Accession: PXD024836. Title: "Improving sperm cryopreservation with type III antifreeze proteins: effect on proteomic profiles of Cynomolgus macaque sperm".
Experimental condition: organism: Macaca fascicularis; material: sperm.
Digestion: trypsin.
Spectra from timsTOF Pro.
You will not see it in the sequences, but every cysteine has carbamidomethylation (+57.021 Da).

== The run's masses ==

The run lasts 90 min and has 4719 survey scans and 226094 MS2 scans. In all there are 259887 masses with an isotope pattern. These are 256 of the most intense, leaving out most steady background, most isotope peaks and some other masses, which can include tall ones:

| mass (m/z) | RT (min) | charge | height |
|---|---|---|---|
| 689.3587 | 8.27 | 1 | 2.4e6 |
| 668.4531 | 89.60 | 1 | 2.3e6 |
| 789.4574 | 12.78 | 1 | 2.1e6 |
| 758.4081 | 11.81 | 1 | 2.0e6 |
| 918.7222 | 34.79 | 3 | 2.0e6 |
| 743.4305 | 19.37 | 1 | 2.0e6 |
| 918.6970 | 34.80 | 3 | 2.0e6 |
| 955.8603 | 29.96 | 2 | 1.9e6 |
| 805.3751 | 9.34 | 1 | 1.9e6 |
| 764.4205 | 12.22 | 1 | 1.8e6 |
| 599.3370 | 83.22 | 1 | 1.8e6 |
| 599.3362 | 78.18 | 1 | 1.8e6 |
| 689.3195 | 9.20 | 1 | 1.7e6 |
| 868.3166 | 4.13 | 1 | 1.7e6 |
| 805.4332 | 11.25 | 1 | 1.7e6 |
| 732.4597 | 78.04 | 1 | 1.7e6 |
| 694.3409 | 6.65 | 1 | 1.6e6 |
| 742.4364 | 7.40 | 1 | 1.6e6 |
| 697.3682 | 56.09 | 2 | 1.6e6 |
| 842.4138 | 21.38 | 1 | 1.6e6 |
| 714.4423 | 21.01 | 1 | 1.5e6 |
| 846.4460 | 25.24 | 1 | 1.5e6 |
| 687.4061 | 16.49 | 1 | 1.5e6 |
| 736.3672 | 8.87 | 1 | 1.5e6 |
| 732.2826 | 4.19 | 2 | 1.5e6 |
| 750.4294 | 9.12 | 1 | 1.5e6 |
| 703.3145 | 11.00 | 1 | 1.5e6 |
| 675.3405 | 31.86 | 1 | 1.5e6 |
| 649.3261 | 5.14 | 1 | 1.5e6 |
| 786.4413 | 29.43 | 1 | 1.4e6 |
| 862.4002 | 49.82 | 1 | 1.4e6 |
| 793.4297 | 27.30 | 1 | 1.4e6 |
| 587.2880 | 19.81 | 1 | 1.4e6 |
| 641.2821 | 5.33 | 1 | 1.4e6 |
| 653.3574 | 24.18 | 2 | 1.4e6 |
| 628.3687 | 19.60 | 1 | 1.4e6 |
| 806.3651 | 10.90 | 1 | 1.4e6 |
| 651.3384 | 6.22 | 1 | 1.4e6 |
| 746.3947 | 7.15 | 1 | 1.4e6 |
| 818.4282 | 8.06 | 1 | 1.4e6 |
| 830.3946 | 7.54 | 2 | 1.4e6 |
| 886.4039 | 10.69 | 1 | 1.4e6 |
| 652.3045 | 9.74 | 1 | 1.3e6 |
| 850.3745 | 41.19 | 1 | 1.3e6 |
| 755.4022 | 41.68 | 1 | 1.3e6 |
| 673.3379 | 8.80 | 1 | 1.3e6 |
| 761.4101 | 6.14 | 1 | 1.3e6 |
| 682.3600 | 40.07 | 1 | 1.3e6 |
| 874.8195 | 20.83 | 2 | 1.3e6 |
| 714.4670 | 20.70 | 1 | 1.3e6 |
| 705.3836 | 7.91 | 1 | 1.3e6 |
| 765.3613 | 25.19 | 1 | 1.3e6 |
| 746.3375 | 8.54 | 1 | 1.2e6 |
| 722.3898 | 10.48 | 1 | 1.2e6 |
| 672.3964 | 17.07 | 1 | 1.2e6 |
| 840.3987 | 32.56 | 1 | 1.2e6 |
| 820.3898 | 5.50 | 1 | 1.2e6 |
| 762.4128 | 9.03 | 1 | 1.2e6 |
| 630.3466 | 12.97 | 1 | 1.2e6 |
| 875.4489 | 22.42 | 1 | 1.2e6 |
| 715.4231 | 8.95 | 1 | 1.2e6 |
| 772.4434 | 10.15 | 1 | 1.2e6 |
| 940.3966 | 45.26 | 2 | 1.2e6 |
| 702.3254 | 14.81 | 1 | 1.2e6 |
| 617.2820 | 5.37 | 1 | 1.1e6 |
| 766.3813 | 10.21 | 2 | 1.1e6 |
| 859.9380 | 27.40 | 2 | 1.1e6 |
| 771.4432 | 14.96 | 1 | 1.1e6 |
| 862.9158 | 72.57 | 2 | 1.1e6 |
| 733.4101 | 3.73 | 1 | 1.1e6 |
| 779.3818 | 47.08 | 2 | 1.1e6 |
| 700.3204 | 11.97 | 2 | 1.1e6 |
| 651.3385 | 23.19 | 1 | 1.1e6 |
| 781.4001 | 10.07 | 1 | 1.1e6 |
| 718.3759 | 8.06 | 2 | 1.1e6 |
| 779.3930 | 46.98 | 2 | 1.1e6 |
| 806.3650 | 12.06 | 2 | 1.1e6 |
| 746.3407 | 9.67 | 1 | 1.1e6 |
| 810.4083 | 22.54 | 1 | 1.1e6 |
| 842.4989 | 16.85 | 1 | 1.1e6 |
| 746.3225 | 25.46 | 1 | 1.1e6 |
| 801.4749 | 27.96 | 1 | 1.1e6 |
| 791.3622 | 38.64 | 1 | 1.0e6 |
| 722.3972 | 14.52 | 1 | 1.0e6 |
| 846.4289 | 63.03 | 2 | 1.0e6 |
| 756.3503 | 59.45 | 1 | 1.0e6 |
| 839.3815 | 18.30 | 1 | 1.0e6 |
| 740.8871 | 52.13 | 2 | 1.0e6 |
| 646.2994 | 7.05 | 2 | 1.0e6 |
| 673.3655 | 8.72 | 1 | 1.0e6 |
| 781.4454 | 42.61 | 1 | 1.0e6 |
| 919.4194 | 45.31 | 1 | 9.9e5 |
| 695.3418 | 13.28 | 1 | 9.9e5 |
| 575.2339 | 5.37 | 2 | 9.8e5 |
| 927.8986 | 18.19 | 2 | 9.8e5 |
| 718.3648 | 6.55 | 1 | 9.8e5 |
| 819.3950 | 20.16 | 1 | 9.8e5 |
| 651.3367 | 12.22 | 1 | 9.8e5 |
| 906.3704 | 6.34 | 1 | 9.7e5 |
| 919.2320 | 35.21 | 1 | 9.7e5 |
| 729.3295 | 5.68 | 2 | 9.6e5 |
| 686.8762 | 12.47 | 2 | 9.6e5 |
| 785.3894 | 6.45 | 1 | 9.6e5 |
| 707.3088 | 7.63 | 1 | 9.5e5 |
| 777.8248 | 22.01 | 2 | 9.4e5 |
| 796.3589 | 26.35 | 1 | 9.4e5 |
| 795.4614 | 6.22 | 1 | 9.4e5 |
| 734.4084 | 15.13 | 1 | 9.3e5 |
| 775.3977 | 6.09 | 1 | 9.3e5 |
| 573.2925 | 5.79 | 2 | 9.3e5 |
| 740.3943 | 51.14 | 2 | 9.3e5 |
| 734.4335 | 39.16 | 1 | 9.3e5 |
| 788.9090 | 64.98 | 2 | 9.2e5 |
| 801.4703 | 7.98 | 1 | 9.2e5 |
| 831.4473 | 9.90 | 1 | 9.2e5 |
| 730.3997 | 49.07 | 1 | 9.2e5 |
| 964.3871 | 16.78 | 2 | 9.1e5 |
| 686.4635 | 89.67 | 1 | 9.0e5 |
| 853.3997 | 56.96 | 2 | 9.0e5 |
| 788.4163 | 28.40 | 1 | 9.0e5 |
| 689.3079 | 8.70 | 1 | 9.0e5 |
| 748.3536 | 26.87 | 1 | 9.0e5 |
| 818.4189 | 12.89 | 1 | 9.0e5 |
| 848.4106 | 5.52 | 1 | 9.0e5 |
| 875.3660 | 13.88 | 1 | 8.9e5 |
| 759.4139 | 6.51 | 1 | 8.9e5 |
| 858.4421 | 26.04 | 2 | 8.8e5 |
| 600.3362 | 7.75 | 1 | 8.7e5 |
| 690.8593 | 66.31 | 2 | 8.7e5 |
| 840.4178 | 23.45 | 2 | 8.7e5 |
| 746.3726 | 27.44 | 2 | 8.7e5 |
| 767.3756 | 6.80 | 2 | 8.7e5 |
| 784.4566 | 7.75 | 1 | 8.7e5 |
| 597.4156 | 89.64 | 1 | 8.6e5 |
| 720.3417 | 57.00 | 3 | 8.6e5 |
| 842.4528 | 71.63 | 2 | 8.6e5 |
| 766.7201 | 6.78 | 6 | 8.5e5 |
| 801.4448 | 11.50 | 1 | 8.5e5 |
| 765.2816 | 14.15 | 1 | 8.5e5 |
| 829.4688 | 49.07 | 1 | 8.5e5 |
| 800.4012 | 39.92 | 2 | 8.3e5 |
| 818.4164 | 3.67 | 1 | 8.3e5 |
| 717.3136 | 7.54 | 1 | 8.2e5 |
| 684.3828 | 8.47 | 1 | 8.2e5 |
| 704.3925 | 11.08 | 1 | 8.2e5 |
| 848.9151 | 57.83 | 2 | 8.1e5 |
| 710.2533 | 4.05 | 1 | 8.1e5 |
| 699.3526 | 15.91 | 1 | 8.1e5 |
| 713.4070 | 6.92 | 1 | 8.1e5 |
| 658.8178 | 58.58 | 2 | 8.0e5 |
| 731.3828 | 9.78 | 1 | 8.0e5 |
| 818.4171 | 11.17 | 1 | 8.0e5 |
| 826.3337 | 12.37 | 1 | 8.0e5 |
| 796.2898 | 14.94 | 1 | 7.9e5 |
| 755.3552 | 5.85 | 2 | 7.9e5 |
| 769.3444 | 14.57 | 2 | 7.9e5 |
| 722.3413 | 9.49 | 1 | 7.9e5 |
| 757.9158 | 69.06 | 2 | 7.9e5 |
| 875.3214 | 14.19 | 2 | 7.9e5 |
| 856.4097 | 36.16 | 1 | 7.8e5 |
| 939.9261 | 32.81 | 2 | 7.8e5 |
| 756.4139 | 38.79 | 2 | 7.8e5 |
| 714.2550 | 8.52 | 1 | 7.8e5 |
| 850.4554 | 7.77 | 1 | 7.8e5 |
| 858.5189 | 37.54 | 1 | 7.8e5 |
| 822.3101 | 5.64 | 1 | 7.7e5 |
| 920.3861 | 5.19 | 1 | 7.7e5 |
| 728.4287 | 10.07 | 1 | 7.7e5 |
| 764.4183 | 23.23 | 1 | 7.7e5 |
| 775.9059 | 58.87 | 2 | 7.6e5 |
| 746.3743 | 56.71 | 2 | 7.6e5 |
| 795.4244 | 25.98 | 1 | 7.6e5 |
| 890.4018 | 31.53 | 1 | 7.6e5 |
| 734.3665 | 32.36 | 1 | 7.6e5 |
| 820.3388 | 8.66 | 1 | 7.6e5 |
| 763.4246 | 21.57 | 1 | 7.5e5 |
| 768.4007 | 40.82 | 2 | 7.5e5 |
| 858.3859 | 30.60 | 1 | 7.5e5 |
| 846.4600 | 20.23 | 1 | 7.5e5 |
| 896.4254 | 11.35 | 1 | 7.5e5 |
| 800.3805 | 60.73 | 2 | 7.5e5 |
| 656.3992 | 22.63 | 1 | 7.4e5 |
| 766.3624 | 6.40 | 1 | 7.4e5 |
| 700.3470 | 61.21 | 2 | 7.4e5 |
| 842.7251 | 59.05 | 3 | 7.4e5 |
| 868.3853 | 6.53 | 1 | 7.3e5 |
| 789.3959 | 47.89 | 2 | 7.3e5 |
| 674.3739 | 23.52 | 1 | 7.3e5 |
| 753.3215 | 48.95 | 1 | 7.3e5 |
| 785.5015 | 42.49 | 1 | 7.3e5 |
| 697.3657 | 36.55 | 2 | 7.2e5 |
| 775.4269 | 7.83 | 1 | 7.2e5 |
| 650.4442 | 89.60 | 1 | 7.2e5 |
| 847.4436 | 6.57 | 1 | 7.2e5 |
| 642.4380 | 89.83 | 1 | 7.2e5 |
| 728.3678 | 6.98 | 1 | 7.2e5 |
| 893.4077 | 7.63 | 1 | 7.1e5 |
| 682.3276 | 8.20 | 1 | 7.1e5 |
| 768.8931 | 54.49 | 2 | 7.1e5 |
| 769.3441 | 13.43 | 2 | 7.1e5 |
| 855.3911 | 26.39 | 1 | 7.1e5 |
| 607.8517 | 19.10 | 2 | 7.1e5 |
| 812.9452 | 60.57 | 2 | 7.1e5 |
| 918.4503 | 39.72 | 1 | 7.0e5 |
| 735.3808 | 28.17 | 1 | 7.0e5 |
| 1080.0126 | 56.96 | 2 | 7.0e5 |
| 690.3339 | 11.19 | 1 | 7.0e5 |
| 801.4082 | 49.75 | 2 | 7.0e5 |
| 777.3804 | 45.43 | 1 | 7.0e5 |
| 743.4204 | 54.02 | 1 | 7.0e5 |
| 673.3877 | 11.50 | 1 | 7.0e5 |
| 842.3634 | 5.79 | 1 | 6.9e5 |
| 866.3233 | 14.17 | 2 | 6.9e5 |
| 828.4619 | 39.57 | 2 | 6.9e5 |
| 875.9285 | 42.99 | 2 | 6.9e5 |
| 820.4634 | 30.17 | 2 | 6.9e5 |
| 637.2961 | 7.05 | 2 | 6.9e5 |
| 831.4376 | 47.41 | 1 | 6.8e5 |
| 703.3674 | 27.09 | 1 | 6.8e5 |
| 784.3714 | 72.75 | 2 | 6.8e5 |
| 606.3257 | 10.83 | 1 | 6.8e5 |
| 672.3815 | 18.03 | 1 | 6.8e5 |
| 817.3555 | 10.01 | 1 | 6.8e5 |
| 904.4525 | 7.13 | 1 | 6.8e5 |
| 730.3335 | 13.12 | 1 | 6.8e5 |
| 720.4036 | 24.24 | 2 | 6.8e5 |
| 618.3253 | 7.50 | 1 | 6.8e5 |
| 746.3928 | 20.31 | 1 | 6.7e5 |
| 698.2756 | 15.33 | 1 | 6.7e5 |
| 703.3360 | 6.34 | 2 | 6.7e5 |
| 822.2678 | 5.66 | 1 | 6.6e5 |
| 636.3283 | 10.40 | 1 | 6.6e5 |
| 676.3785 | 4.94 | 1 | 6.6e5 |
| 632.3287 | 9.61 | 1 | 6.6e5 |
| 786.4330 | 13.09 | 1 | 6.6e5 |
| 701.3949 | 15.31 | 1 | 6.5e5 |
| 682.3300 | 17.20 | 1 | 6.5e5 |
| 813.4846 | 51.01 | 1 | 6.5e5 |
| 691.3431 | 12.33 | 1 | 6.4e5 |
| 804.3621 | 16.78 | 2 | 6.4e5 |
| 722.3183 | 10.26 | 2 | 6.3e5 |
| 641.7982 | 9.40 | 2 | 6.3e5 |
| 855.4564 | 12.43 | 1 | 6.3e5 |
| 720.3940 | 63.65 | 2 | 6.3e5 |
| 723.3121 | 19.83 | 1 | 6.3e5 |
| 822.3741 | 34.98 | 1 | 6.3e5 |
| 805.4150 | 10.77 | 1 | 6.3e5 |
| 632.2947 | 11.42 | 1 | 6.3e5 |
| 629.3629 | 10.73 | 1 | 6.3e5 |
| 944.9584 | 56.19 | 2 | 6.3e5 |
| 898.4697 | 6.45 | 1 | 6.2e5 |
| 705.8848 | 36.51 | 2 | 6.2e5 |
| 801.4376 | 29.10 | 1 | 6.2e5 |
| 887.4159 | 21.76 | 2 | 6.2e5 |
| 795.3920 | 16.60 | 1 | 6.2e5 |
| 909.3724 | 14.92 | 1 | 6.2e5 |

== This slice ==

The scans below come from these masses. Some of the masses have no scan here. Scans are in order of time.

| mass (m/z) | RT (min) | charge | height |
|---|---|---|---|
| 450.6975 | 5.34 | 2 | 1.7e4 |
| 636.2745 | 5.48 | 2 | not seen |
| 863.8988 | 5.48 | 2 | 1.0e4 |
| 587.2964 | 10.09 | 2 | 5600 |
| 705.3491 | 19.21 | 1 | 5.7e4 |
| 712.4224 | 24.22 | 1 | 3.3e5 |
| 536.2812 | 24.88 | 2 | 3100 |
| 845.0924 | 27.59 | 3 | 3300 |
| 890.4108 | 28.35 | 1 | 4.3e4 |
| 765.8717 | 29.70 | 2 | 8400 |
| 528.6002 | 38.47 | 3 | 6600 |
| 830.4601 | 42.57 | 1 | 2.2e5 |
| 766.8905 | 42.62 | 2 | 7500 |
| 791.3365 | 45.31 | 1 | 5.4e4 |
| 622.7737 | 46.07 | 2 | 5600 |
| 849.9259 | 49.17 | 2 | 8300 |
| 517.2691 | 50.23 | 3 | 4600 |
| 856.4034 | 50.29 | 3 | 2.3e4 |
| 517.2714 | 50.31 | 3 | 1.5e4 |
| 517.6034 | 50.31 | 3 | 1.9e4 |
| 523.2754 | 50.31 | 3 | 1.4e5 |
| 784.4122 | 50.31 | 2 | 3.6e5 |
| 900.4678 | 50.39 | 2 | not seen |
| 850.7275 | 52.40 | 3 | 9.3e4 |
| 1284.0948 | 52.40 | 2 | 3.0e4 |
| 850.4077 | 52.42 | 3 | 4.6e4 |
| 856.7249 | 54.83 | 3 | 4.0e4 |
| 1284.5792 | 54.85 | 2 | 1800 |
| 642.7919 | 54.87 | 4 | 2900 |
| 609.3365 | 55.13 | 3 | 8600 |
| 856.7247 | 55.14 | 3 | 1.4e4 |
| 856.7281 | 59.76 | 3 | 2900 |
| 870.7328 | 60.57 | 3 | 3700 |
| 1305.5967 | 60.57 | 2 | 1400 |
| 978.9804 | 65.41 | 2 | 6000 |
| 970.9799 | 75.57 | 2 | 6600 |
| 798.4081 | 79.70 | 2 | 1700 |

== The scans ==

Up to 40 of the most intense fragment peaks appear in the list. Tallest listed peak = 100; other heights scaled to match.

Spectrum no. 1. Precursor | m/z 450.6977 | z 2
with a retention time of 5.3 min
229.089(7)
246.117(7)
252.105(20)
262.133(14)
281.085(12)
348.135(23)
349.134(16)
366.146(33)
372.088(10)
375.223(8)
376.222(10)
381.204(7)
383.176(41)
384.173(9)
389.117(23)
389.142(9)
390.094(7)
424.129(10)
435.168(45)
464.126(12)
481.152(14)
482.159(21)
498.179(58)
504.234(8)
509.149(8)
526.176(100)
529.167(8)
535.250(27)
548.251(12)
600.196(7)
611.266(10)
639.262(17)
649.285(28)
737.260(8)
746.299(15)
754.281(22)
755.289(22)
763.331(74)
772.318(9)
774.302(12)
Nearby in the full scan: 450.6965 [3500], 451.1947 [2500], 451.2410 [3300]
Top hit: HNNCLDK
Reliability: almost certain
Alternatives: none close
Peak labels: 526.18 = b4; 763.33 = y6; 498.18 = a4; 366.15 = b3; 649.29 = y5; 535.25 = y4; 389.12 = internal-NNC; 348.14 = b3-H2O; 754.28 = b6; 252.11 = b2; 639.26 = b5; 746.30 = y6-NH3; 262.13 = y2; 611.27 = a5; 389.14 = internal-CLD; 737.26 = b6-NH3; 375.22 = y3; 509.15 = b4-NH3; 229.09 = internal-NN

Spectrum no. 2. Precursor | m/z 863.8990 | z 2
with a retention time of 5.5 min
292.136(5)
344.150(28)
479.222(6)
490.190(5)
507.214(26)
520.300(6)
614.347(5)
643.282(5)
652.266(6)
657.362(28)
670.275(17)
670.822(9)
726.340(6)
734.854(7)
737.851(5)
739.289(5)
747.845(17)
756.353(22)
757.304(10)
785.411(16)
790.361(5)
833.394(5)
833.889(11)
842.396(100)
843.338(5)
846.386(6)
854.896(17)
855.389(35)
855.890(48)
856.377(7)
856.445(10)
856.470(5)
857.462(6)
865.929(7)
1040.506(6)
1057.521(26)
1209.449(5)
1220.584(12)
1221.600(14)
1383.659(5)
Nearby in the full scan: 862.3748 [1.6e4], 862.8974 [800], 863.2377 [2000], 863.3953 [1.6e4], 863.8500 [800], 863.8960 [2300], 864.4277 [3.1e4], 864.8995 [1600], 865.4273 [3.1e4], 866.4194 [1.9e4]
Top hit: SQQYYSNAQHK(carb)TTK
Reliability: highly likely
Alternatives: none close
Peak labels: 855.89 = precursor-NH3++ iso1; 855.39 = precursor-NH3++; 344.15 = b3; 657.36 = y5; 1057.52 = y9; 507.21 = b4; 756.35 = y12++; 854.90 = precursor-H2O++; 670.28 = b5; 747.85 = y12-NH3++; 785.41 = y6; 1220.58 = y10; 856.45 = y7; 757.30 = b6; 520.30 = y4; 652.27 = b5-H2O; 1040.51 = y9-NH3; 490.19 = b4-NH3; 1383.66 = y11; 739.29 = b6-H2O

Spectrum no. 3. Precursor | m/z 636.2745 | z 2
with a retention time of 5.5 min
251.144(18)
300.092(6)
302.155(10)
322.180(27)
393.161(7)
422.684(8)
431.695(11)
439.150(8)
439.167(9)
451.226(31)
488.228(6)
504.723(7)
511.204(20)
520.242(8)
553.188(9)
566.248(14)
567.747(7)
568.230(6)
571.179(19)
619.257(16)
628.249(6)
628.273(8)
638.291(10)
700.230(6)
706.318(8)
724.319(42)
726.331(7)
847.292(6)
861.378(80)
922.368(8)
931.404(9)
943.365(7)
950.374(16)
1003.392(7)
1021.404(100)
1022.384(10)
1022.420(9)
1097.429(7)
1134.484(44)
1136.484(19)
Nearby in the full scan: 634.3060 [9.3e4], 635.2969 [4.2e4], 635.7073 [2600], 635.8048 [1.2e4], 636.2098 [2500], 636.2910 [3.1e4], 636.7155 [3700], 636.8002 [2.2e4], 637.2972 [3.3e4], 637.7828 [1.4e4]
Top hit: HLCHSADEFR
Reliability: almost certain
Alternatives: none close
Peak labels: 1021.40 = y8; 861.38 = y7; 1134.48 = y9; 724.32 = y6; 451.23 = y3; 322.18 = y2; 511.20 = y8++; 251.14 = b2; 950.37 = b8; 566.25 = y4; 706.32 = y6-H2O; 922.37 = a8; 422.68 = y7-NH3++; 1003.39 = y8-H2O; 1097.43 = b9; 567.75 = y9++; 393.16 = b3-H2O

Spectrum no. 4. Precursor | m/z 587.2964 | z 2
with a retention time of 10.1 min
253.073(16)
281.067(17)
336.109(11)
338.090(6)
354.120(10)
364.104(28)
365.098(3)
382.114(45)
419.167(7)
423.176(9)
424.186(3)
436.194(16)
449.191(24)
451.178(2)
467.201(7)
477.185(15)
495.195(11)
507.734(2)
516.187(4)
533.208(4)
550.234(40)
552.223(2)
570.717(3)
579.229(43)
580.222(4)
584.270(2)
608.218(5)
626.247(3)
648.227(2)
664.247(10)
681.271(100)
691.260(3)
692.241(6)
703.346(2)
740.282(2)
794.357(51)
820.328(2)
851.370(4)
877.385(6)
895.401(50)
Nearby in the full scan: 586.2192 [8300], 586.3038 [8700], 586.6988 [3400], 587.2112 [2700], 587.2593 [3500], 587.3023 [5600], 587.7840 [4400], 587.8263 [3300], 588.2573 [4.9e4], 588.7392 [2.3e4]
Top hit: TRPDNLWGSK
Reliability: about even
Alternatives: none close
Peak labels: 584.27 = b5

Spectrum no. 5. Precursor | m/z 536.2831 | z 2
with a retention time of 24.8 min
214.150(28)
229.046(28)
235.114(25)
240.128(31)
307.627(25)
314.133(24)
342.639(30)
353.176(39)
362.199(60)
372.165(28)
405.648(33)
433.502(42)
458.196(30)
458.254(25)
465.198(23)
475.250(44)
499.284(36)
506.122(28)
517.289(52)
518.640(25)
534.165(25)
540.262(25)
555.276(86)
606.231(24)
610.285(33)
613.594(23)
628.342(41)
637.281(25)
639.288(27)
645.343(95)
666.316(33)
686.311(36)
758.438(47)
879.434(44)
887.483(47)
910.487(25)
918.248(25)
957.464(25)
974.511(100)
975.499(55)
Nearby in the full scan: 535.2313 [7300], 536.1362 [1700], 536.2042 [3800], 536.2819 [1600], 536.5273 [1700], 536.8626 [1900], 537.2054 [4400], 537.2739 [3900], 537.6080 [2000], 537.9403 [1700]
Top hit: PSELQEQLK
Reliability: almost certain
Alternatives: none close
Peak labels: 974.51 = y8; 555.28 = b5; 517.29 = y4; 758.44 = y6; 887.48 = y7; 499.28 = y4-H2O; 666.32 = b6-H2O; 314.13 = b3

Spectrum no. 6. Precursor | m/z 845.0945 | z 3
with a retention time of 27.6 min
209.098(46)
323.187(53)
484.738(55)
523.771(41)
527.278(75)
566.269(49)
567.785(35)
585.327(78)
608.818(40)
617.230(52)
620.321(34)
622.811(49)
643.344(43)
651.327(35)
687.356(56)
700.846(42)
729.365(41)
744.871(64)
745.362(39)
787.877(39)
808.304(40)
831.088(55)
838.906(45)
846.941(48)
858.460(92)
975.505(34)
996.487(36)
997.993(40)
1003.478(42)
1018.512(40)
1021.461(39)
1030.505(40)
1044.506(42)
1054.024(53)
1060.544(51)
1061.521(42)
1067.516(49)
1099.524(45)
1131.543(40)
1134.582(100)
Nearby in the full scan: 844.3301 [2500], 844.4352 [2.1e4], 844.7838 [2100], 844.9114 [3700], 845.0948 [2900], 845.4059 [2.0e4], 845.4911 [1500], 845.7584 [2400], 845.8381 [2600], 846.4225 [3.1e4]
Top hit: AHLKPYEEIYGVSSTKTSAPSPK(carb)
Reliability: less likely
Alternatives: AHLKPYEEIYGVSSTK(carb)TSAPSPK, less likely
Peak labels under the best match: 858.46 = y8; 484.74 = b8++; 622.81 = b10++; 209.10 = b2; 700.85 = b12++; 523.77 = y10++; 787.88 = b14++; 996.49 = b18++; 651.33 = b11++

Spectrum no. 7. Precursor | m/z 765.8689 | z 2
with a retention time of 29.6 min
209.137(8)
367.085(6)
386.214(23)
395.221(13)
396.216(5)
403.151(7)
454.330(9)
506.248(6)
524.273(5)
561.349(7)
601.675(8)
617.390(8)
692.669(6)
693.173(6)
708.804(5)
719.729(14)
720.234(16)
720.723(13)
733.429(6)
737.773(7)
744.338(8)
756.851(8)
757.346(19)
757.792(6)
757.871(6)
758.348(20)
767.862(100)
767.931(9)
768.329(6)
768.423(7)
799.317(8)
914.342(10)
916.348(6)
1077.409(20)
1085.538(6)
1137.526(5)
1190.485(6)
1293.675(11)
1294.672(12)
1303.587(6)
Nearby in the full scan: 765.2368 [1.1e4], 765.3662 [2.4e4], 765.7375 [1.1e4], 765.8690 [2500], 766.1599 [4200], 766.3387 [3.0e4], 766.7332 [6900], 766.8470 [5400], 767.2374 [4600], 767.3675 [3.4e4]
Top hit: KVLLYDCDEFTK
Reliability: almost certain
Alternatives: none close
Peak labels: 1077.41 = y8; 757.35 = precursor-NH3++; 395.22 = y3; 914.34 = y7; 454.33 = b4; 799.32 = y6; 756.85 = precursor-H2O++; 617.39 = b5; 1303.59 = y10; 506.25 = y4-H2O; 1190.49 = y9; 524.27 = y4

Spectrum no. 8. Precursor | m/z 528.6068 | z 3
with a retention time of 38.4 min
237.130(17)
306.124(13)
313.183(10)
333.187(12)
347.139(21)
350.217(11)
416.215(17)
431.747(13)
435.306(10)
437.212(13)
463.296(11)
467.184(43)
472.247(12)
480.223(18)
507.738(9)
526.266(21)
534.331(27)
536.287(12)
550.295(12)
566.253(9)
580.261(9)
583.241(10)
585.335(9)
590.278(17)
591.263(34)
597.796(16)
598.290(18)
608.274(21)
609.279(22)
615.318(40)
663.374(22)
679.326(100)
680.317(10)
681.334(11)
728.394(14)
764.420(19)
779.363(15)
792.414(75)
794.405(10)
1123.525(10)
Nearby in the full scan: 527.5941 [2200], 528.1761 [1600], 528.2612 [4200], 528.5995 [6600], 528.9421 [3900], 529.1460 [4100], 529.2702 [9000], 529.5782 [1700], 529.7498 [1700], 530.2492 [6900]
Top hit: LIVHAEELAQM(ox)WK
Reliability: almost certain
Alternatives: none close
Peak labels: 792.41 = b7; 467.18 = internal-HAEE; 615.32 = y5-CH4SO; 534.33 = b5; 663.37 = b6; 608.27 = y4; 764.42 = a7; 480.22 = y3; 728.39 = y6-CH4SO; 437.21 = internal-VHAE; 333.19 = y2; 463.30 = b4; 350.22 = internal-IVH; 313.18 = internal-LAQ

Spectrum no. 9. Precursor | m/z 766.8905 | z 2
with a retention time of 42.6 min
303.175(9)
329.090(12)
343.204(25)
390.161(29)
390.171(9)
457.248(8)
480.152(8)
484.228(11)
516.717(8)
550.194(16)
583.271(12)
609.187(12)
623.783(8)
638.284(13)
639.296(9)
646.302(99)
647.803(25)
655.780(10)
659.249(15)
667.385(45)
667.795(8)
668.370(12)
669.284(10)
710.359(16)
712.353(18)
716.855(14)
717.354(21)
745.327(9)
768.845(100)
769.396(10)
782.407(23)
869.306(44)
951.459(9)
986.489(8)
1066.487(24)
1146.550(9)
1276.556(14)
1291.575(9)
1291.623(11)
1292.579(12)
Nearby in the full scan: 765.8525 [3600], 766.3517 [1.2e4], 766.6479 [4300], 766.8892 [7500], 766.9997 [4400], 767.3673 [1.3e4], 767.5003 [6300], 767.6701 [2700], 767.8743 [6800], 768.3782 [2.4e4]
Top hit: LKPQDLEMQFQR
Reliability: more likely than not
Alternatives: none close
Peak labels: 646.30 = y10++; 1066.49 = y8; 710.36 = y11++; 583.27 = internal-PQDLE; 1291.62 = y10; 951.46 = y7; 303.18 = y2

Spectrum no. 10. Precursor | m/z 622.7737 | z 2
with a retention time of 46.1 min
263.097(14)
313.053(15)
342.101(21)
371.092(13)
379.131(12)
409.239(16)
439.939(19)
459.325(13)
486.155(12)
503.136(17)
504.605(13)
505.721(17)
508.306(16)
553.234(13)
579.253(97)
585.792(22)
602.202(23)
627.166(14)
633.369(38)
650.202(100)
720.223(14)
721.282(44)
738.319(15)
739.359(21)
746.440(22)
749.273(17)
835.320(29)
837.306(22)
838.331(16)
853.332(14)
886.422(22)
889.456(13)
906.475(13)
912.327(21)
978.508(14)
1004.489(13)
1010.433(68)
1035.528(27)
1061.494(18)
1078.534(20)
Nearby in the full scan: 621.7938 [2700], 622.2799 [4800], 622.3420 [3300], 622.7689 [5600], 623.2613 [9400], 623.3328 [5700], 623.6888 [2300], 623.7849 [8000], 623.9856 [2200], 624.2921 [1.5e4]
Top hit: unassigned

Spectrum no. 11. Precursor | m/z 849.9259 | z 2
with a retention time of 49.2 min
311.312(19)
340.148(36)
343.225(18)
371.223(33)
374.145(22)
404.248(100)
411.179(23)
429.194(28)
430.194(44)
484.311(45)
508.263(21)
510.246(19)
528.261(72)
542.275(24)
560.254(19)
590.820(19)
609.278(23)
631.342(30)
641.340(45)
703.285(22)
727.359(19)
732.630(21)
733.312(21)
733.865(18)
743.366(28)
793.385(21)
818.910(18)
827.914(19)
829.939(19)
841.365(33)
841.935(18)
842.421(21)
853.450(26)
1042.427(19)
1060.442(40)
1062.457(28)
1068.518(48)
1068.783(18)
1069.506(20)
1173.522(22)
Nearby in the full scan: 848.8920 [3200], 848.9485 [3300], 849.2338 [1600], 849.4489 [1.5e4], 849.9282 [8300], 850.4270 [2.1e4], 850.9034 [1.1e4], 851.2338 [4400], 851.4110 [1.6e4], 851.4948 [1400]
Top hit: ITGVLM(ox)TDSDFVSAVK
Reliability: more likely than not
Alternatives: none close
Peak labels: 404.25 = y4; 1068.52 = y10; 484.31 = b5; 371.22 = b4; 631.34 = b6; 793.39 = y15++; 733.87 = y14-H2O++

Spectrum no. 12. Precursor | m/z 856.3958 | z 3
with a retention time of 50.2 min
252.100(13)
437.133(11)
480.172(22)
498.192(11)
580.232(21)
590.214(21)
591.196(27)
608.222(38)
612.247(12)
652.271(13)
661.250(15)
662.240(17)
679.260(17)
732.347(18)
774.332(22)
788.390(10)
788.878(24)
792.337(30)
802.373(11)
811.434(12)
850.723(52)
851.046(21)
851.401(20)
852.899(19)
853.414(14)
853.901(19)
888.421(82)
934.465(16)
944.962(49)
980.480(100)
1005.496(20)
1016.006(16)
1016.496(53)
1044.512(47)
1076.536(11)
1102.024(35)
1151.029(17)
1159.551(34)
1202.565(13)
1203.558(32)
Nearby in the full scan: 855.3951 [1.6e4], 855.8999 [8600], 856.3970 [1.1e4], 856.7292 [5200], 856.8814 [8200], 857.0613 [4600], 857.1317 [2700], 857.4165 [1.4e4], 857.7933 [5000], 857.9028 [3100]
Top hit: YSNDGAALAELEEQAASADKPNFR
Reliability: almost certain
Alternatives: none close
Peak labels: 980.48 = y18++; 888.42 = y16++; 850.72 = precursor-NH3+++; 944.96 = y17++; 1044.51 = y20++; 608.22 = b6; 1102.02 = y21++; 792.34 = b8; 591.20 = b6-NH3; 774.33 = b8-H2O; 480.17 = b4; 590.21 = b6-H2O; 580.23 = a6; 1005.50 = y9; 852.90 = y15++; 662.24 = b7-NH3; 679.26 = b7; 934.47 = y8; 1016.01 = y19++; 661.25 = b7-H2O; 1202.57 = y23++; 1076.54 = y10; 788.39 = y14++

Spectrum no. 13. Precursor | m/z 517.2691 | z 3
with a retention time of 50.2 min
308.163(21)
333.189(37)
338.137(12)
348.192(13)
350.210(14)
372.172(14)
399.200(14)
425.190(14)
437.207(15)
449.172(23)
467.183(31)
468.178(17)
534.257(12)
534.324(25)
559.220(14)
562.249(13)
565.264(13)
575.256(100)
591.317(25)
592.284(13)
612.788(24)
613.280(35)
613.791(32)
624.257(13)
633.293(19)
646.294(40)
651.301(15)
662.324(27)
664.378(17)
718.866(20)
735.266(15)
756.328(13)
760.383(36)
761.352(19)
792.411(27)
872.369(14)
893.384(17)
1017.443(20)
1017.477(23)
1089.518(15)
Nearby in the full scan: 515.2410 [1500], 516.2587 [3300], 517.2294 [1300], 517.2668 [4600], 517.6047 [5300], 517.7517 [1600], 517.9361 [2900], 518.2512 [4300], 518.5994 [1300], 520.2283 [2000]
Top hit: LIVHAE(-h2o)ELAQMWK
Reliability: less likely
Alternatives: LIVHAEE(-h2o)LAQMWK, less likely
Peak labels under the best match: 575.26 = y4-NH3; 646.29 = y5-NH3; 333.19 = y2; 662.32 = y11++; 612.79 = y10++; 449.17 = internal-HAE(-h2o)E; 718.87 = y12++; 592.28 = y4

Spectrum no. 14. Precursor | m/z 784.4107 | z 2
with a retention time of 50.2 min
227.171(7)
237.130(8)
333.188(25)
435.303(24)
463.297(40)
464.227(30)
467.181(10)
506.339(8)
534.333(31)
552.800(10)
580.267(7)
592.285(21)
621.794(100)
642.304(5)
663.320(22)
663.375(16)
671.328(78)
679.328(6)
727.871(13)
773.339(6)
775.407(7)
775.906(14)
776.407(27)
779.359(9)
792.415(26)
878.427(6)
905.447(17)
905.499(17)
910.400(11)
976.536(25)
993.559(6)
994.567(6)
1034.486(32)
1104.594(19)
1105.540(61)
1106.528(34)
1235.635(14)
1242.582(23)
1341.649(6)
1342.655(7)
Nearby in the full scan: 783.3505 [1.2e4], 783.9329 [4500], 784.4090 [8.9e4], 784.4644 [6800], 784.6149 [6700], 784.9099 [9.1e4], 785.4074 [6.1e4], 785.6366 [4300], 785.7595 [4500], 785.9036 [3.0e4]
Relative to scan 8, the neutral mass is about 15.99 Da lighter. Shared peaks include that scan's b4, b5, b6, b7 and y2. Moved by the same mass: scan 8's y3 to 464.23, y4 to 592.29.
Top hit: LIVHAEELAQMWK
Reliability: almost certain
Alternatives: none close
Peak labels: 621.79 = y10++; 671.33 = y11++; 463.30 = b4; 1034.49 = y8; 534.33 = b5; 464.23 = y3; 776.41 = y6; 792.42 = b7; 976.54 = b9; 333.19 = y2; 435.30 = a4; 1242.58 = y10; 663.32 = y5; 592.29 = y4; 1104.59 = b10; 905.50 = b8; 905.45 = y7; 663.38 = b6; 1235.64 = b11; 727.87 = y12++; 552.80 = b10++; 467.18 = internal-HAEE; 506.34 = a5; 237.13 = internal-VH; 1342.66 = y11 iso1; 775.41 = precursor-H2O++; 227.17 = b2; 1341.65 = y11

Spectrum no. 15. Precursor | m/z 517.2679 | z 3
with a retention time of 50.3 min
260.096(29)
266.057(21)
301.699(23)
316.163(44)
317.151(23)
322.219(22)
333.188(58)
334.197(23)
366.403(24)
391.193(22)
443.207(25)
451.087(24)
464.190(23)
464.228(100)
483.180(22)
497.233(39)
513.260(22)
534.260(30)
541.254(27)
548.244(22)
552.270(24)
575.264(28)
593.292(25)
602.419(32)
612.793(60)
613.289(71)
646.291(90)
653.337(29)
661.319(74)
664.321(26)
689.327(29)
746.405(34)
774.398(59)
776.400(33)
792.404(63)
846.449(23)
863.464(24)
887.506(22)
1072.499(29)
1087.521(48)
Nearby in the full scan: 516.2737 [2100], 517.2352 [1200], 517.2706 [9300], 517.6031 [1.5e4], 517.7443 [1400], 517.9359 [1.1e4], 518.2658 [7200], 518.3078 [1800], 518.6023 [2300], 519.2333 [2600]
Top hit: LIVHAE(-h2o)ELAQMWK
Reliability: about even
Alternatives: LIVHAEE(-h2o)LAQMWK, about even
Peak labels under the best match: 464.23 = y3; 646.29 = y5-NH3; 612.79 = y10++; 774.40 = b7; 333.19 = y2; 1087.52 = y9; 316.16 = y2-NH3; 776.40 = y6; 653.34 = y11-H2O++; 575.26 = y4-NH3; 887.51 = b8

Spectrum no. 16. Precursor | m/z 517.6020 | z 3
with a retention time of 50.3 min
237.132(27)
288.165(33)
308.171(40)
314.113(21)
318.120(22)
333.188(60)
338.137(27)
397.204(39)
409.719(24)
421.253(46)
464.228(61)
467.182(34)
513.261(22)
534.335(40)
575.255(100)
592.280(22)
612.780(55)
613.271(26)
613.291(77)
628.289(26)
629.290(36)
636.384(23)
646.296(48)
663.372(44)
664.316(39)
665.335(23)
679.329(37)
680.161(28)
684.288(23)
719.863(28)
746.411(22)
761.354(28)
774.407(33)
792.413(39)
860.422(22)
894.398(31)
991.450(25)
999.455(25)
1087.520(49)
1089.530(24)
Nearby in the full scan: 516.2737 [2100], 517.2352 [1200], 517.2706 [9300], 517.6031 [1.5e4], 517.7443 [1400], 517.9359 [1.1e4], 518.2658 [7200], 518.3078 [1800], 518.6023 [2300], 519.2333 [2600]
Compared with scan 14, this peptide measures about 17.02 Da lighter. Shared peaks include scan 14's b5, b6, b7, y2 and y3. Moved by the same mass, divided by the ion's charge: scan 14's y4 to 575.26, y5 to 646.30, y10++ to 613.29.
Top hit: LIVHAEELAQ(-nh3)MWK
Reliability: more likely than not
Alternatives: none close
Peak labels: 575.26 = y4; 613.29 = y10++; 464.23 = y3; 333.19 = y2; 646.30 = y5; 421.25 = internal-IVHA; 663.37 = b6; 534.34 = b5; 792.41 = b7; 467.18 = internal-HAEE; 774.41 = b7-H2O; 999.46 = y8-H2O; 314.11 = internal-AQ(-nh3)M

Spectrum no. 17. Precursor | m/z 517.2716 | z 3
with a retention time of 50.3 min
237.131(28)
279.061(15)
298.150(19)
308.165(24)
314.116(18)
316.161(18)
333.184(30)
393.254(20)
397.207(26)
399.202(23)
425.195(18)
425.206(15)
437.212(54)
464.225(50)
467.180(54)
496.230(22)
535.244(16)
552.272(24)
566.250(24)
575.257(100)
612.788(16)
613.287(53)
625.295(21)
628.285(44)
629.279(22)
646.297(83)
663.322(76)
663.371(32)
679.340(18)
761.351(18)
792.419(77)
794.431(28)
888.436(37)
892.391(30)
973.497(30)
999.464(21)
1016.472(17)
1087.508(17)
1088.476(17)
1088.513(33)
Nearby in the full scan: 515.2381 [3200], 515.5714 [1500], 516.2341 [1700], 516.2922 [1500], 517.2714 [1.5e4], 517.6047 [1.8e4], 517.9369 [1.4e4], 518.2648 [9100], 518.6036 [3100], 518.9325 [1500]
Top hit: LIVHAEE(-h2o)LAQMWK
Reliability: about even
Alternatives: none close
Peak labels: 575.26 = y4-NH3; 646.30 = y5-NH3; 663.32 = y5; 464.23 = y3; 663.37 = b6; 333.18 = y2; 308.17 = internal-VHA; 425.20 = internal-AEE(-h2o)L; 316.16 = y2-NH3; 1087.51 = y9; 1016.47 = y8; 612.79 = y10++; 535.24 = y9-H2O++

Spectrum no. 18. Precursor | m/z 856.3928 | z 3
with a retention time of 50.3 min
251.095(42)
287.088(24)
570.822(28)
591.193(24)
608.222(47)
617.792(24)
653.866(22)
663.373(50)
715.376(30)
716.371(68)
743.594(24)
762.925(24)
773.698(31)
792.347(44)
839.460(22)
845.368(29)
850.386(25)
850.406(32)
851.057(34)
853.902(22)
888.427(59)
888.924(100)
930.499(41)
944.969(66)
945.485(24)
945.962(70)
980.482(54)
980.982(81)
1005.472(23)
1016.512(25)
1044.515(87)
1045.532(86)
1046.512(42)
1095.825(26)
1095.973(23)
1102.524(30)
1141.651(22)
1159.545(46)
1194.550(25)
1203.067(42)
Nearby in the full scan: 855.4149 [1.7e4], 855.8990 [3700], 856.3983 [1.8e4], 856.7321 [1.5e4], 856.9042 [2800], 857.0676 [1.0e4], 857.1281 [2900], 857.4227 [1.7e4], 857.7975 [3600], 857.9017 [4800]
The same precursor as scan 12 and at about the same time. The peaks in common include that scan's b6, b8, y16++, y17++, y18++ and y20++.
Top hit: YSNDGAALAELEEQAASADKPNFR
Reliability: about even
Alternatives: none close
Peak labels: 888.92 = y16++ iso1; 1044.52 = y20++; 980.98 = y18++ iso1; 944.97 = y17++; 888.43 = y16++; 980.48 = y18++; 608.22 = b6; 792.35 = b8; 845.37 = b9-H2O

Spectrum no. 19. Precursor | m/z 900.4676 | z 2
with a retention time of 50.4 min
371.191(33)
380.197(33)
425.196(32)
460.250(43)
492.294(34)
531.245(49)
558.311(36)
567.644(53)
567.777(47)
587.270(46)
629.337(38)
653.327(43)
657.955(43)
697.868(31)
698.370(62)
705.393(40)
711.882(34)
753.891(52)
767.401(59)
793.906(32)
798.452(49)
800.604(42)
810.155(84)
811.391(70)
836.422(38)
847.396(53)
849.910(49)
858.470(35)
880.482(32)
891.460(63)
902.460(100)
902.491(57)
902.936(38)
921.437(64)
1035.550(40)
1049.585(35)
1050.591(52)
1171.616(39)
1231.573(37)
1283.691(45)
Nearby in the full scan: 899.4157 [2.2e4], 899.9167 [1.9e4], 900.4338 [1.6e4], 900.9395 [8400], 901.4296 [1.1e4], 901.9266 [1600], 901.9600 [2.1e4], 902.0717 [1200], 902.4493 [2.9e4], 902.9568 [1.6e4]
Top hit: STTVQYAGLLHHLTMK
Reliability: about even
Alternatives: none close
Peak labels: 891.46 = precursor-H2O++; 1283.69 = y11; 1171.62 = b11; 629.34 = y5; 1049.59 = y9; 492.29 = y4; 371.19 = b4-H2O; 697.87 = y12-NH3++

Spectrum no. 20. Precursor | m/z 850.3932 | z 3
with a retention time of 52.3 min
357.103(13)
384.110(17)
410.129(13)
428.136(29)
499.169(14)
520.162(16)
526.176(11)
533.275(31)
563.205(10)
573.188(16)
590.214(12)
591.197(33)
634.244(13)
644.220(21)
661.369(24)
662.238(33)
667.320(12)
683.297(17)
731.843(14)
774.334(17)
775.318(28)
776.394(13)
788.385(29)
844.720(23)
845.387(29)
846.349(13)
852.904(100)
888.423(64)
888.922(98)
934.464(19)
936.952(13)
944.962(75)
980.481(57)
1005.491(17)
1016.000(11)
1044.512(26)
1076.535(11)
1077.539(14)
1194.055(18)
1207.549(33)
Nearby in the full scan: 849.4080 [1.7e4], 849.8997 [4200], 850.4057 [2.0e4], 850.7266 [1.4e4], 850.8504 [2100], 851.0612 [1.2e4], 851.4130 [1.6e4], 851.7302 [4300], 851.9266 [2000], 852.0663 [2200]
Top hit: YS(-h2o)NDGAALAELEEQAASADKPNFR
Reliability: about even
Alternatives: YSND(-h2o)GAALAELEEQAASADKPNFR, about even
Peak labels under the best match: 852.90 = y15++; 888.92 = y16++ iso1; 944.96 = y17++; 888.42 = y16++; 980.48 = y18++; 533.28 = y4; 788.39 = y14++; 1044.51 = y20++; 661.37 = y5; 844.72 = precursor-NH3+++; 644.22 = b7-NH3; 934.46 = y8; 774.33 = b8; 1005.49 = y9; 573.19 = b6-NH3; 1077.54 = y10 iso1; 731.84 = y13++; 776.39 = y6; 667.32 = y12++; 590.21 = b6; 1016.00 = y19++; 1076.54 = y10

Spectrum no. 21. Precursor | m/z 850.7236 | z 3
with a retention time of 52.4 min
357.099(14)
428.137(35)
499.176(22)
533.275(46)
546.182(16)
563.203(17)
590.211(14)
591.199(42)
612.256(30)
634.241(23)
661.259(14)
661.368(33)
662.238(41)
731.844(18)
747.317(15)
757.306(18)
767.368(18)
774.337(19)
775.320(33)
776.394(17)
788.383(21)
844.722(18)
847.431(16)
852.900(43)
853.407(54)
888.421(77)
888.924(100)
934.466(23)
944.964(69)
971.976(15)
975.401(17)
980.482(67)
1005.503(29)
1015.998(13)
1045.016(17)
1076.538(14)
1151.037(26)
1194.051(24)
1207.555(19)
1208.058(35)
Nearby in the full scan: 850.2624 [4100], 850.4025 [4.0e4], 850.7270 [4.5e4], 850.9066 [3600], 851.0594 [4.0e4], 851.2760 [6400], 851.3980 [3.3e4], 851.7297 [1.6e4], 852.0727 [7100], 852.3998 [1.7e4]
Compared with scan 12, the neutral mass is about 17.02 Da lighter. The peaks in common include scan 12's y9, y10, y14++, y15++, y16++, y17++, y18++ and y19++. Shifted by that mass, divided by the ion's charge: that scan's b6 to 591.20, b7 to 662.24, b8 to 775.32, y23++ to 1194.05.
Top hit: YSN(-nh3)DGAALAELEEQAASADKPNFR
Reliability: more likely than not
Alternatives: none close
Peak labels: 888.92 = y16++ iso1; 888.42 = y16++; 944.96 = y17++; 980.48 = y18++; 853.41 = y15++ iso1; 533.28 = y4; 852.90 = y15++; 591.20 = b6; 662.24 = b7; 661.37 = y5; 775.32 = b8; 1005.50 = y9; 1194.05 = y23++; 634.24 = a7; 934.47 = y8; 788.38 = y14++; 731.84 = y13++; 757.31 = b8-H2O; 844.72 = precursor-H2O+++; 563.20 = a6; 975.40 = b10; 776.39 = y6; 847.43 = y7; 971.98 = y18-NH3++; 357.10 = internal-SN(-nh3)DG; 1076.54 = y10; 1016.00 = y19++

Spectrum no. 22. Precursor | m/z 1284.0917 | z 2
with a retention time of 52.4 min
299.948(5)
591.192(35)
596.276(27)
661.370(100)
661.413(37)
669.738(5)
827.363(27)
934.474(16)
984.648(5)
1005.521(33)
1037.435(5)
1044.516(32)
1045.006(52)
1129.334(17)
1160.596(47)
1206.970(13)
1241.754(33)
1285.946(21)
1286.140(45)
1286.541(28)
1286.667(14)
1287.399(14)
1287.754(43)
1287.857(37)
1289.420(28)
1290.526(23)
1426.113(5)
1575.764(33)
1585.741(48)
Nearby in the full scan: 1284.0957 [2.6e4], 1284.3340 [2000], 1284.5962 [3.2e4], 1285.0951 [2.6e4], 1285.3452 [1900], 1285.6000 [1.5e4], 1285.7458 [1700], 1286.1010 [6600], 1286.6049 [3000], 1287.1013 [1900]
Top hit: YSNDGAALAELEEQAASADKPNFR
Reliability: about even
Alternatives: none close
Peak labels: 661.37 = y5; 1005.52 = y9; 1575.76 = y14; 1044.52 = y20++; 934.47 = y8

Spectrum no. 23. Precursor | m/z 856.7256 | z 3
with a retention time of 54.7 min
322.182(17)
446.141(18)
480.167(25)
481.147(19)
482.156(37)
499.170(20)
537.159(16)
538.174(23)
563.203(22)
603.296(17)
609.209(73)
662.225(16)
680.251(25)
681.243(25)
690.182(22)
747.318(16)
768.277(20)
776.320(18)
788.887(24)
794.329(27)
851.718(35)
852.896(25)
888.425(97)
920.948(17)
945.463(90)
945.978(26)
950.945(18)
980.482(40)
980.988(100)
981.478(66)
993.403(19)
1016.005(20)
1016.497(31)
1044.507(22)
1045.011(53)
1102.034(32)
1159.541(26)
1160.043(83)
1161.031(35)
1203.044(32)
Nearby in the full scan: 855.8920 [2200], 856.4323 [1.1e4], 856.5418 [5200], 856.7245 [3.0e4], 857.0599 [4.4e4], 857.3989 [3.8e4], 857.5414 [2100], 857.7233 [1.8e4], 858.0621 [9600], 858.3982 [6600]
Against scan 12, the neutral mass is about 0.99 Da heavier. Recurring here: that scan's y15++, y16++, y18++, y19++, y20++ and y21++. Moved by the same mass, divided by the ion's charge: scan 12's b6 to 609.21, b7 to 680.25, y23++ to 1203.04.
Top hit: YSN(deam)DGAALAELEEQAASADKPNFR
Reliability: highly likely
Alternatives: none close
Peak labels: 888.43 = y16++; 609.21 = b6; 1045.01 = y20++ iso1; 980.48 = y18++; 1102.03 = y21++; 1203.04 = y23++; 1159.54 = y22++; 852.90 = y15++; 680.25 = b7; 538.17 = b5; 1044.51 = y20++; 1016.01 = y19++; 993.40 = b10; 481.15 = b4; 776.32 = b8-NH3; 322.18 = y2; 662.23 = b7-H2O

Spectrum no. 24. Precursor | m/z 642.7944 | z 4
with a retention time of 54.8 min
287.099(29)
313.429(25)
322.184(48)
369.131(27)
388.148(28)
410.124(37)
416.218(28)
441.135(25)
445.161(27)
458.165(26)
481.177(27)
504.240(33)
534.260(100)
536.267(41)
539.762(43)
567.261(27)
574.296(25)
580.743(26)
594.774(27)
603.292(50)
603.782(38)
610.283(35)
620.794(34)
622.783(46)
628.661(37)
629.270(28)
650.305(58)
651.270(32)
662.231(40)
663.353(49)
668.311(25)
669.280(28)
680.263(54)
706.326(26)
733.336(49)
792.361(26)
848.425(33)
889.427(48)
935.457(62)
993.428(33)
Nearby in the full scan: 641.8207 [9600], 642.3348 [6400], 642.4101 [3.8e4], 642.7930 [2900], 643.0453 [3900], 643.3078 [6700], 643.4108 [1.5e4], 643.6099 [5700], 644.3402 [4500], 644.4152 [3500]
Top hit: YSNDGAALAELEEQAASADKPN(deam)FR
Reliability: highly likely
Alternatives: none close
Peak labels: 534.26 = y4; 935.46 = y8; 603.29 = y11++; 322.18 = y2; 662.23 = b7-NH3; 848.43 = y7; 287.10 = internal-NDG; 594.77 = y11-NH3++; 792.36 = b8

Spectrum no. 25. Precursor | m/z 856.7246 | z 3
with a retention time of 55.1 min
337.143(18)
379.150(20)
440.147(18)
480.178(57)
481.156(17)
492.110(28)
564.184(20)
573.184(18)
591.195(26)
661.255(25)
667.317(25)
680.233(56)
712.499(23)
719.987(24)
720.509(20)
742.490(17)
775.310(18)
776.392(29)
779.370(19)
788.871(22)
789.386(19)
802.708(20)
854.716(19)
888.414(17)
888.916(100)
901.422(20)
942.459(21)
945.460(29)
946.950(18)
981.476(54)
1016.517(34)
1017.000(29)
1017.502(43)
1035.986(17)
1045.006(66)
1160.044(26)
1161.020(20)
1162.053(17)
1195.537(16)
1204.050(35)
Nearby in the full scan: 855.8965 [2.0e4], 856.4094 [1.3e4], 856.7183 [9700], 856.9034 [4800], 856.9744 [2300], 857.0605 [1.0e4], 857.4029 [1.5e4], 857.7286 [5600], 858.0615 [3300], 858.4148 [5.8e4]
Top hit: YSNDGAALAELEEQ(deam)AASADKPNFR
Reliability: about even
Alternatives: YSNDGAALAELEEQAASADKPN(deam)FR, less likely
Peak labels under the best match: 888.92 = y16++; 1045.01 = y20++; 480.18 = b4; 1016.52 = y19++; 945.46 = y17++; 776.39 = y6; 591.20 = b6-NH3; 661.26 = b7-H2O; 788.87 = y14++; 775.31 = b8-NH3; 337.14 = a3; 1035.99 = y20-H2O++

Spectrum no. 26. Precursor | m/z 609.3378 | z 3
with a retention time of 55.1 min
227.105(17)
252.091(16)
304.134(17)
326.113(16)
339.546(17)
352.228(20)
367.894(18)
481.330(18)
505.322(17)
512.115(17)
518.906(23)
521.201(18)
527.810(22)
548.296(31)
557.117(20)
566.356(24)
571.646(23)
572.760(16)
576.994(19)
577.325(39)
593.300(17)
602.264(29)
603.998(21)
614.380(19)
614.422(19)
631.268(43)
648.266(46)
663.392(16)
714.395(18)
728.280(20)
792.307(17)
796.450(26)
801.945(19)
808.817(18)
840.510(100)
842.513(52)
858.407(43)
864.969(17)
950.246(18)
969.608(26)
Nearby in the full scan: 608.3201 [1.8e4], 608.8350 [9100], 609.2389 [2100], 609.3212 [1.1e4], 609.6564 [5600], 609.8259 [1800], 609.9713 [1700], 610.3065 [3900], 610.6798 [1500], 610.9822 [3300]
Top hit: PHSYYPLKPEIILQK
Reliability: more likely than not
Alternatives: none close
Peak labels: 840.51 = y7; 648.27 = b5; 858.41 = b7; 796.45 = y13++; 614.42 = y5; 304.13 = b3-H2O; 864.97 = y14++

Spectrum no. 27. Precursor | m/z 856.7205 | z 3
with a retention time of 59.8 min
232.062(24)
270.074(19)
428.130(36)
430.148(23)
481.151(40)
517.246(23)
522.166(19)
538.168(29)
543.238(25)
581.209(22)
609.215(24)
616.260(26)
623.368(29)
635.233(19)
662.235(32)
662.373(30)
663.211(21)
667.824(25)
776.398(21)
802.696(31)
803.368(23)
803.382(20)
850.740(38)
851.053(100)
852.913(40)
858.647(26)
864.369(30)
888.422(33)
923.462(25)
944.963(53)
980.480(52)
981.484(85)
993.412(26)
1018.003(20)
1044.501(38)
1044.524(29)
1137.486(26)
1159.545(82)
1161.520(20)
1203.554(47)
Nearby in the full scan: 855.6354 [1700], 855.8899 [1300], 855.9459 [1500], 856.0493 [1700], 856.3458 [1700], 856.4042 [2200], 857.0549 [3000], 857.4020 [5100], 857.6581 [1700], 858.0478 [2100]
The same precursor as scan 23, but 5 min later. Recurring here: scan 23's b5, b6, b10, y15++, y16++, y18++, y20++ and y22++.
Top hit: YSN(deam)DGAALAELEEQAASADKPNFR
Reliability: highly likely
Alternatives: none close
Peak labels: 851.05 = precursor-NH3+++; 1159.55 = y22++; 944.96 = y17++; 980.48 = y18++; 481.15 = b4; 852.91 = y15++; 850.74 = precursor-H2O+++; 888.42 = y16++; 662.24 = b7-H2O; 864.37 = b9; 538.17 = b5; 1044.52 = y20++; 993.41 = b10; 609.22 = b6; 776.40 = y6; 663.21 = b7-NH3

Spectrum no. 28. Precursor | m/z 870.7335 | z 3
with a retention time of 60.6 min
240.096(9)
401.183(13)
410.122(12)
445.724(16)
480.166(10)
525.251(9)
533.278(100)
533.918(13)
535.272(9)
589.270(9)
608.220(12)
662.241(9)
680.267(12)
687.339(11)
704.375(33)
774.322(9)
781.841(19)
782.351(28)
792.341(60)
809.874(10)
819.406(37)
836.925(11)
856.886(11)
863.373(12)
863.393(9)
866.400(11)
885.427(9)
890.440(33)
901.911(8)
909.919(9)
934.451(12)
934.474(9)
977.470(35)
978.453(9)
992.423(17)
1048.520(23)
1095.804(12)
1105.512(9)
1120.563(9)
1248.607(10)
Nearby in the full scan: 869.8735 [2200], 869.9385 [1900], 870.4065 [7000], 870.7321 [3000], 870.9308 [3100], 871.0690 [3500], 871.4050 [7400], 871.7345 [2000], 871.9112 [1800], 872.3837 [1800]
Against scan 12, this peptide measures about 43.01 Da heavier. Shared peaks include that scan's b4, b6 and b8. Shifted by that mass, divided by the ion's charge: scan 12's y8 to 977.47, y9 to 1048.52, y16++ to 909.92.
Top hit: YSNDGAALAELEEQAASADK(carb)PNFR
Reliability: highly likely
Alternatives: none close
Peak labels: 533.28 = y4; 792.34 = b8; 819.41 = y6; 977.47 = y8; 704.38 = y5; 890.44 = y7; 1048.52 = y9; 992.42 = b10; 445.72 = y7++; 608.22 = b6; 687.34 = y5-NH3; 480.17 = b4; 809.87 = y14++; 909.92 = y16++; 662.24 = b7-NH3; 1105.51 = b11; 774.32 = b8-H2O; 863.39 = b9

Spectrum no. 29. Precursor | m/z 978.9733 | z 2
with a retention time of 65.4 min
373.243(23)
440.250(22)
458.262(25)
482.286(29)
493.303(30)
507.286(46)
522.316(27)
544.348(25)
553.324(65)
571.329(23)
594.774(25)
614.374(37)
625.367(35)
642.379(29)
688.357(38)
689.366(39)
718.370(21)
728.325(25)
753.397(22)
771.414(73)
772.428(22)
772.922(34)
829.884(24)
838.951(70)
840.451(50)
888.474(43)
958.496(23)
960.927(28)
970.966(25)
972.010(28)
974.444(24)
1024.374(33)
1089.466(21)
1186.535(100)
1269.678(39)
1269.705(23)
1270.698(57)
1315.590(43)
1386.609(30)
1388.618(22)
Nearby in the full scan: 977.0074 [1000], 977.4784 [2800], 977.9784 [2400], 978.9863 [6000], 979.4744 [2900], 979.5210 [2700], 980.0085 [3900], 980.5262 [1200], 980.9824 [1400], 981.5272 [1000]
Top hit: SLVASLAEPDFVM(ox)TDFAK
Reliability: highly likely
Alternatives: none close
Peak labels: 1186.54 = y10; 771.41 = b8; 553.32 = b6-H2O; 1315.59 = y11; 1386.61 = y12; 642.38 = b7; 458.26 = b5; 728.33 = y6; 440.25 = b5-H2O

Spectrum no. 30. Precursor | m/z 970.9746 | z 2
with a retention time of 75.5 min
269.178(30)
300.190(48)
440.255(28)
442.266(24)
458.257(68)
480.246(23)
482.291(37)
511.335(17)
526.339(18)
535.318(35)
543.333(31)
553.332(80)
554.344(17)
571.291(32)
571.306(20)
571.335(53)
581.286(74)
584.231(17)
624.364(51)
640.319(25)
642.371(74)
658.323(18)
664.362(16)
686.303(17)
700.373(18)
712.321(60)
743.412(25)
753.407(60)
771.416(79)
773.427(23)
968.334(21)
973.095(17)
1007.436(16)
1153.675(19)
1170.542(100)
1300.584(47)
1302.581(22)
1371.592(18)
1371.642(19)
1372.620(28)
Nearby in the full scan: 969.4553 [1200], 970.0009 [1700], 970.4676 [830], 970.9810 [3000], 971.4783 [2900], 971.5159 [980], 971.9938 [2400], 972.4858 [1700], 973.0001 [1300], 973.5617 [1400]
Compared with scan 29, this peptide measures about 16.00 Da lighter. The peaks in common include that scan's b5, b7 and b8. Shifted by that mass: scan 29's y6 to 712.32, y10 to 1170.54.
Top hit: SLVASLAEPDFVMTDFAK
Reliability: highly likely
Alternatives: none close
Peak labels: 1170.54 = y10; 553.33 = b6-H2O; 771.42 = b8; 581.29 = y5; 642.37 = b7; 458.26 = b5; 753.41 = b8-H2O; 712.32 = y6; 571.34 = b6; 624.36 = b7-H2O; 300.19 = b3; 440.26 = b5-H2O; 480.25 = y4

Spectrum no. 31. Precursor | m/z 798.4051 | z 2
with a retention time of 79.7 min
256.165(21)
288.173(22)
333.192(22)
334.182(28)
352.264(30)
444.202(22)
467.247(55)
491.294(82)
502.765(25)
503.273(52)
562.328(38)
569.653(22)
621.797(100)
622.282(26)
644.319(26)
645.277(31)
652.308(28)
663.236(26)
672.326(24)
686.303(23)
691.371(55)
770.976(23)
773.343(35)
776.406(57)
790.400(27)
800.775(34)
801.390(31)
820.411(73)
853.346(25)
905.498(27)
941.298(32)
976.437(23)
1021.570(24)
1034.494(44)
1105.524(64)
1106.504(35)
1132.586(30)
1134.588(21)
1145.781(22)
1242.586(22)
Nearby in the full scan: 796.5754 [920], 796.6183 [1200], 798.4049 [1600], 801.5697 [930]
Against scan 14, the neutral mass is about 27.99 Da heavier. The peaks in common include scan 14's y2, y6, y8, y10 and y10++. Shifted by that mass: that scan's b4 to 491.29, b5 to 562.33, b6 to 691.37, b7 to 820.41, b10 to 1132.59.
Top hit: (fo)-LIVHAEELAQMWK
Reliability: more likely than not
Alternatives: none close
Peak labels: 621.80 = y10++; 491.29 = b4; 820.41 = b7; 1105.52 = y9; 776.41 = y6; 691.37 = b6; 467.25 = b8++; 1034.49 = y8; 562.33 = b5; 1132.59 = b10; 502.77 = b9++; 1242.59 = y10; 333.19 = y2

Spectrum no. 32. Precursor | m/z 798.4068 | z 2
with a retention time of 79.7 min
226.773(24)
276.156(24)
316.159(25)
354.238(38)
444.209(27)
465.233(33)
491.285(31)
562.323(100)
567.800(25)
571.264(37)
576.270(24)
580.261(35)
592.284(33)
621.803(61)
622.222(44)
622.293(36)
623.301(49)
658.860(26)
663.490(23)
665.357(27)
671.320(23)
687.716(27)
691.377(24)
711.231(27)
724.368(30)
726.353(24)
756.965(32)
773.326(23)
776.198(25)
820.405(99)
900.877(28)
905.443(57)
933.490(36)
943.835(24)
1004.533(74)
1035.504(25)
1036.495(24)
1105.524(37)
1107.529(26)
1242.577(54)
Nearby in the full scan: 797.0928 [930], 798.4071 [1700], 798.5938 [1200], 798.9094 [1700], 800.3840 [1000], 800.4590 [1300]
Relative to scan 14, this peptide measures about 27.99 Da heavier. Shared peaks include that scan's y4, y7, y10, y10++ and y11++. Moved by the same mass: scan 14's b4 to 491.29, b5 to 562.32, b6 to 691.38, b7 to 820.41, b8 to 933.49.
Top hit: (fo)-LIVHAEELAQMWK
Reliability: highly likely
Alternatives: none close
Peak labels: 562.32 = b5; 820.41 = b7; 1004.53 = b9; 621.80 = y10++; 905.44 = y7; 1242.58 = y10; 623.30 = b11-H2O++; 354.24 = b3; 1105.52 = y9; 933.49 = b8; 592.28 = y4; 491.29 = b4; 316.16 = y2-NH3; 691.38 = b6; 671.32 = y11++

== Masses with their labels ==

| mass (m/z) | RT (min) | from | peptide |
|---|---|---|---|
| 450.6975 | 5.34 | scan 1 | HNNCLDK |
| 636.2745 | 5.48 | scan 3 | HLCHSADEFR |
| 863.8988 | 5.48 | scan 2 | SQQYYSNAQHK(carb)TTK |
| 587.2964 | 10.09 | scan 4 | TRPDNLWGSK (uncertain) |
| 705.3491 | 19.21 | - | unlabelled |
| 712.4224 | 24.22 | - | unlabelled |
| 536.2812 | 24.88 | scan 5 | PSELQEQLK |
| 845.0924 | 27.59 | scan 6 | AHLKPYEEIYGVSSTKTSAPSPK(carb) (only a guess) |
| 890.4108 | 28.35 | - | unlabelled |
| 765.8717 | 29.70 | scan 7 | KVLLYDCDEFTK |
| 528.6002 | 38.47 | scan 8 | LIVHAEELAQM(ox)WK |
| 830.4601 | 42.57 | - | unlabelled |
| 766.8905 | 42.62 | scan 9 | LKPQDLEMQFQR (uncertain) |
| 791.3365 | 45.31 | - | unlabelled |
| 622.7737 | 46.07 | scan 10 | unlabelled |
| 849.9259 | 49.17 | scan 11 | ITGVLM(ox)TDSDFVSAVK (uncertain) |
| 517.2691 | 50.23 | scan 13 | LIVHAE(-h2o)ELAQMWK (only a guess) |
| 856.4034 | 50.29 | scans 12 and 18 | YSNDGAALAELEEQAASADKPNFR |
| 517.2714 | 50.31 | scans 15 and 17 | LIVHAEE(-h2o)LAQMWK (only a guess) |
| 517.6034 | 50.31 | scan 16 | LIVHAEELAQ(-nh3)MWK (uncertain) |
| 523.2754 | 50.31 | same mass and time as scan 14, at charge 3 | LIVHAEELAQMWK |
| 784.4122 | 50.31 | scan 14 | LIVHAEELAQMWK |
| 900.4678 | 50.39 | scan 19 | STTVQYAGLLHHLTMK (only a guess) |
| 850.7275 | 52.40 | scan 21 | YSN(-nh3)DGAALAELEEQAASADKPNFR (uncertain) |
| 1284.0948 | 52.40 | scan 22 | YSNDGAALAELEEQAASADKPNFR (uncertain) |
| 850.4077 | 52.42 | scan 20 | YS(-h2o)NDGAALAELEEQAASADKPNFR (site uncertain) |
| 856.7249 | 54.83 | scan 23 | YSN(deam)DGAALAELEEQAASADKPNFR |
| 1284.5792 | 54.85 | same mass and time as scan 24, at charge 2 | YSNDGAALAELEEQAASADKPN(deam)FR |
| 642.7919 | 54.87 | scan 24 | YSNDGAALAELEEQAASADKPN(deam)FR |
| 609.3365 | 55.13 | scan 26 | PHSYYPLKPEIILQK (uncertain) |
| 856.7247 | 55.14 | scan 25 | YSNDGAALAELEEQ(deam)AASADKPNFR (only a guess) |
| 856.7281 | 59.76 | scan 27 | YSN(deam)DGAALAELEEQAASADKPNFR |
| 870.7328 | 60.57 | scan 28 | YSNDGAALAELEEQAASADK(carb)PNFR |
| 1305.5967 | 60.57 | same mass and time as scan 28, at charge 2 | YSNDGAALAELEEQAASADK(carb)PNFR |
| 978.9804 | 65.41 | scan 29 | SLVASLAEPDFVM(ox)TDFAK |
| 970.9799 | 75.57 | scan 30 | SLVASLAEPDFVMTDFAK |
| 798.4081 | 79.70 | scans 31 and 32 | (fo)-LIVHAEELAQMWK |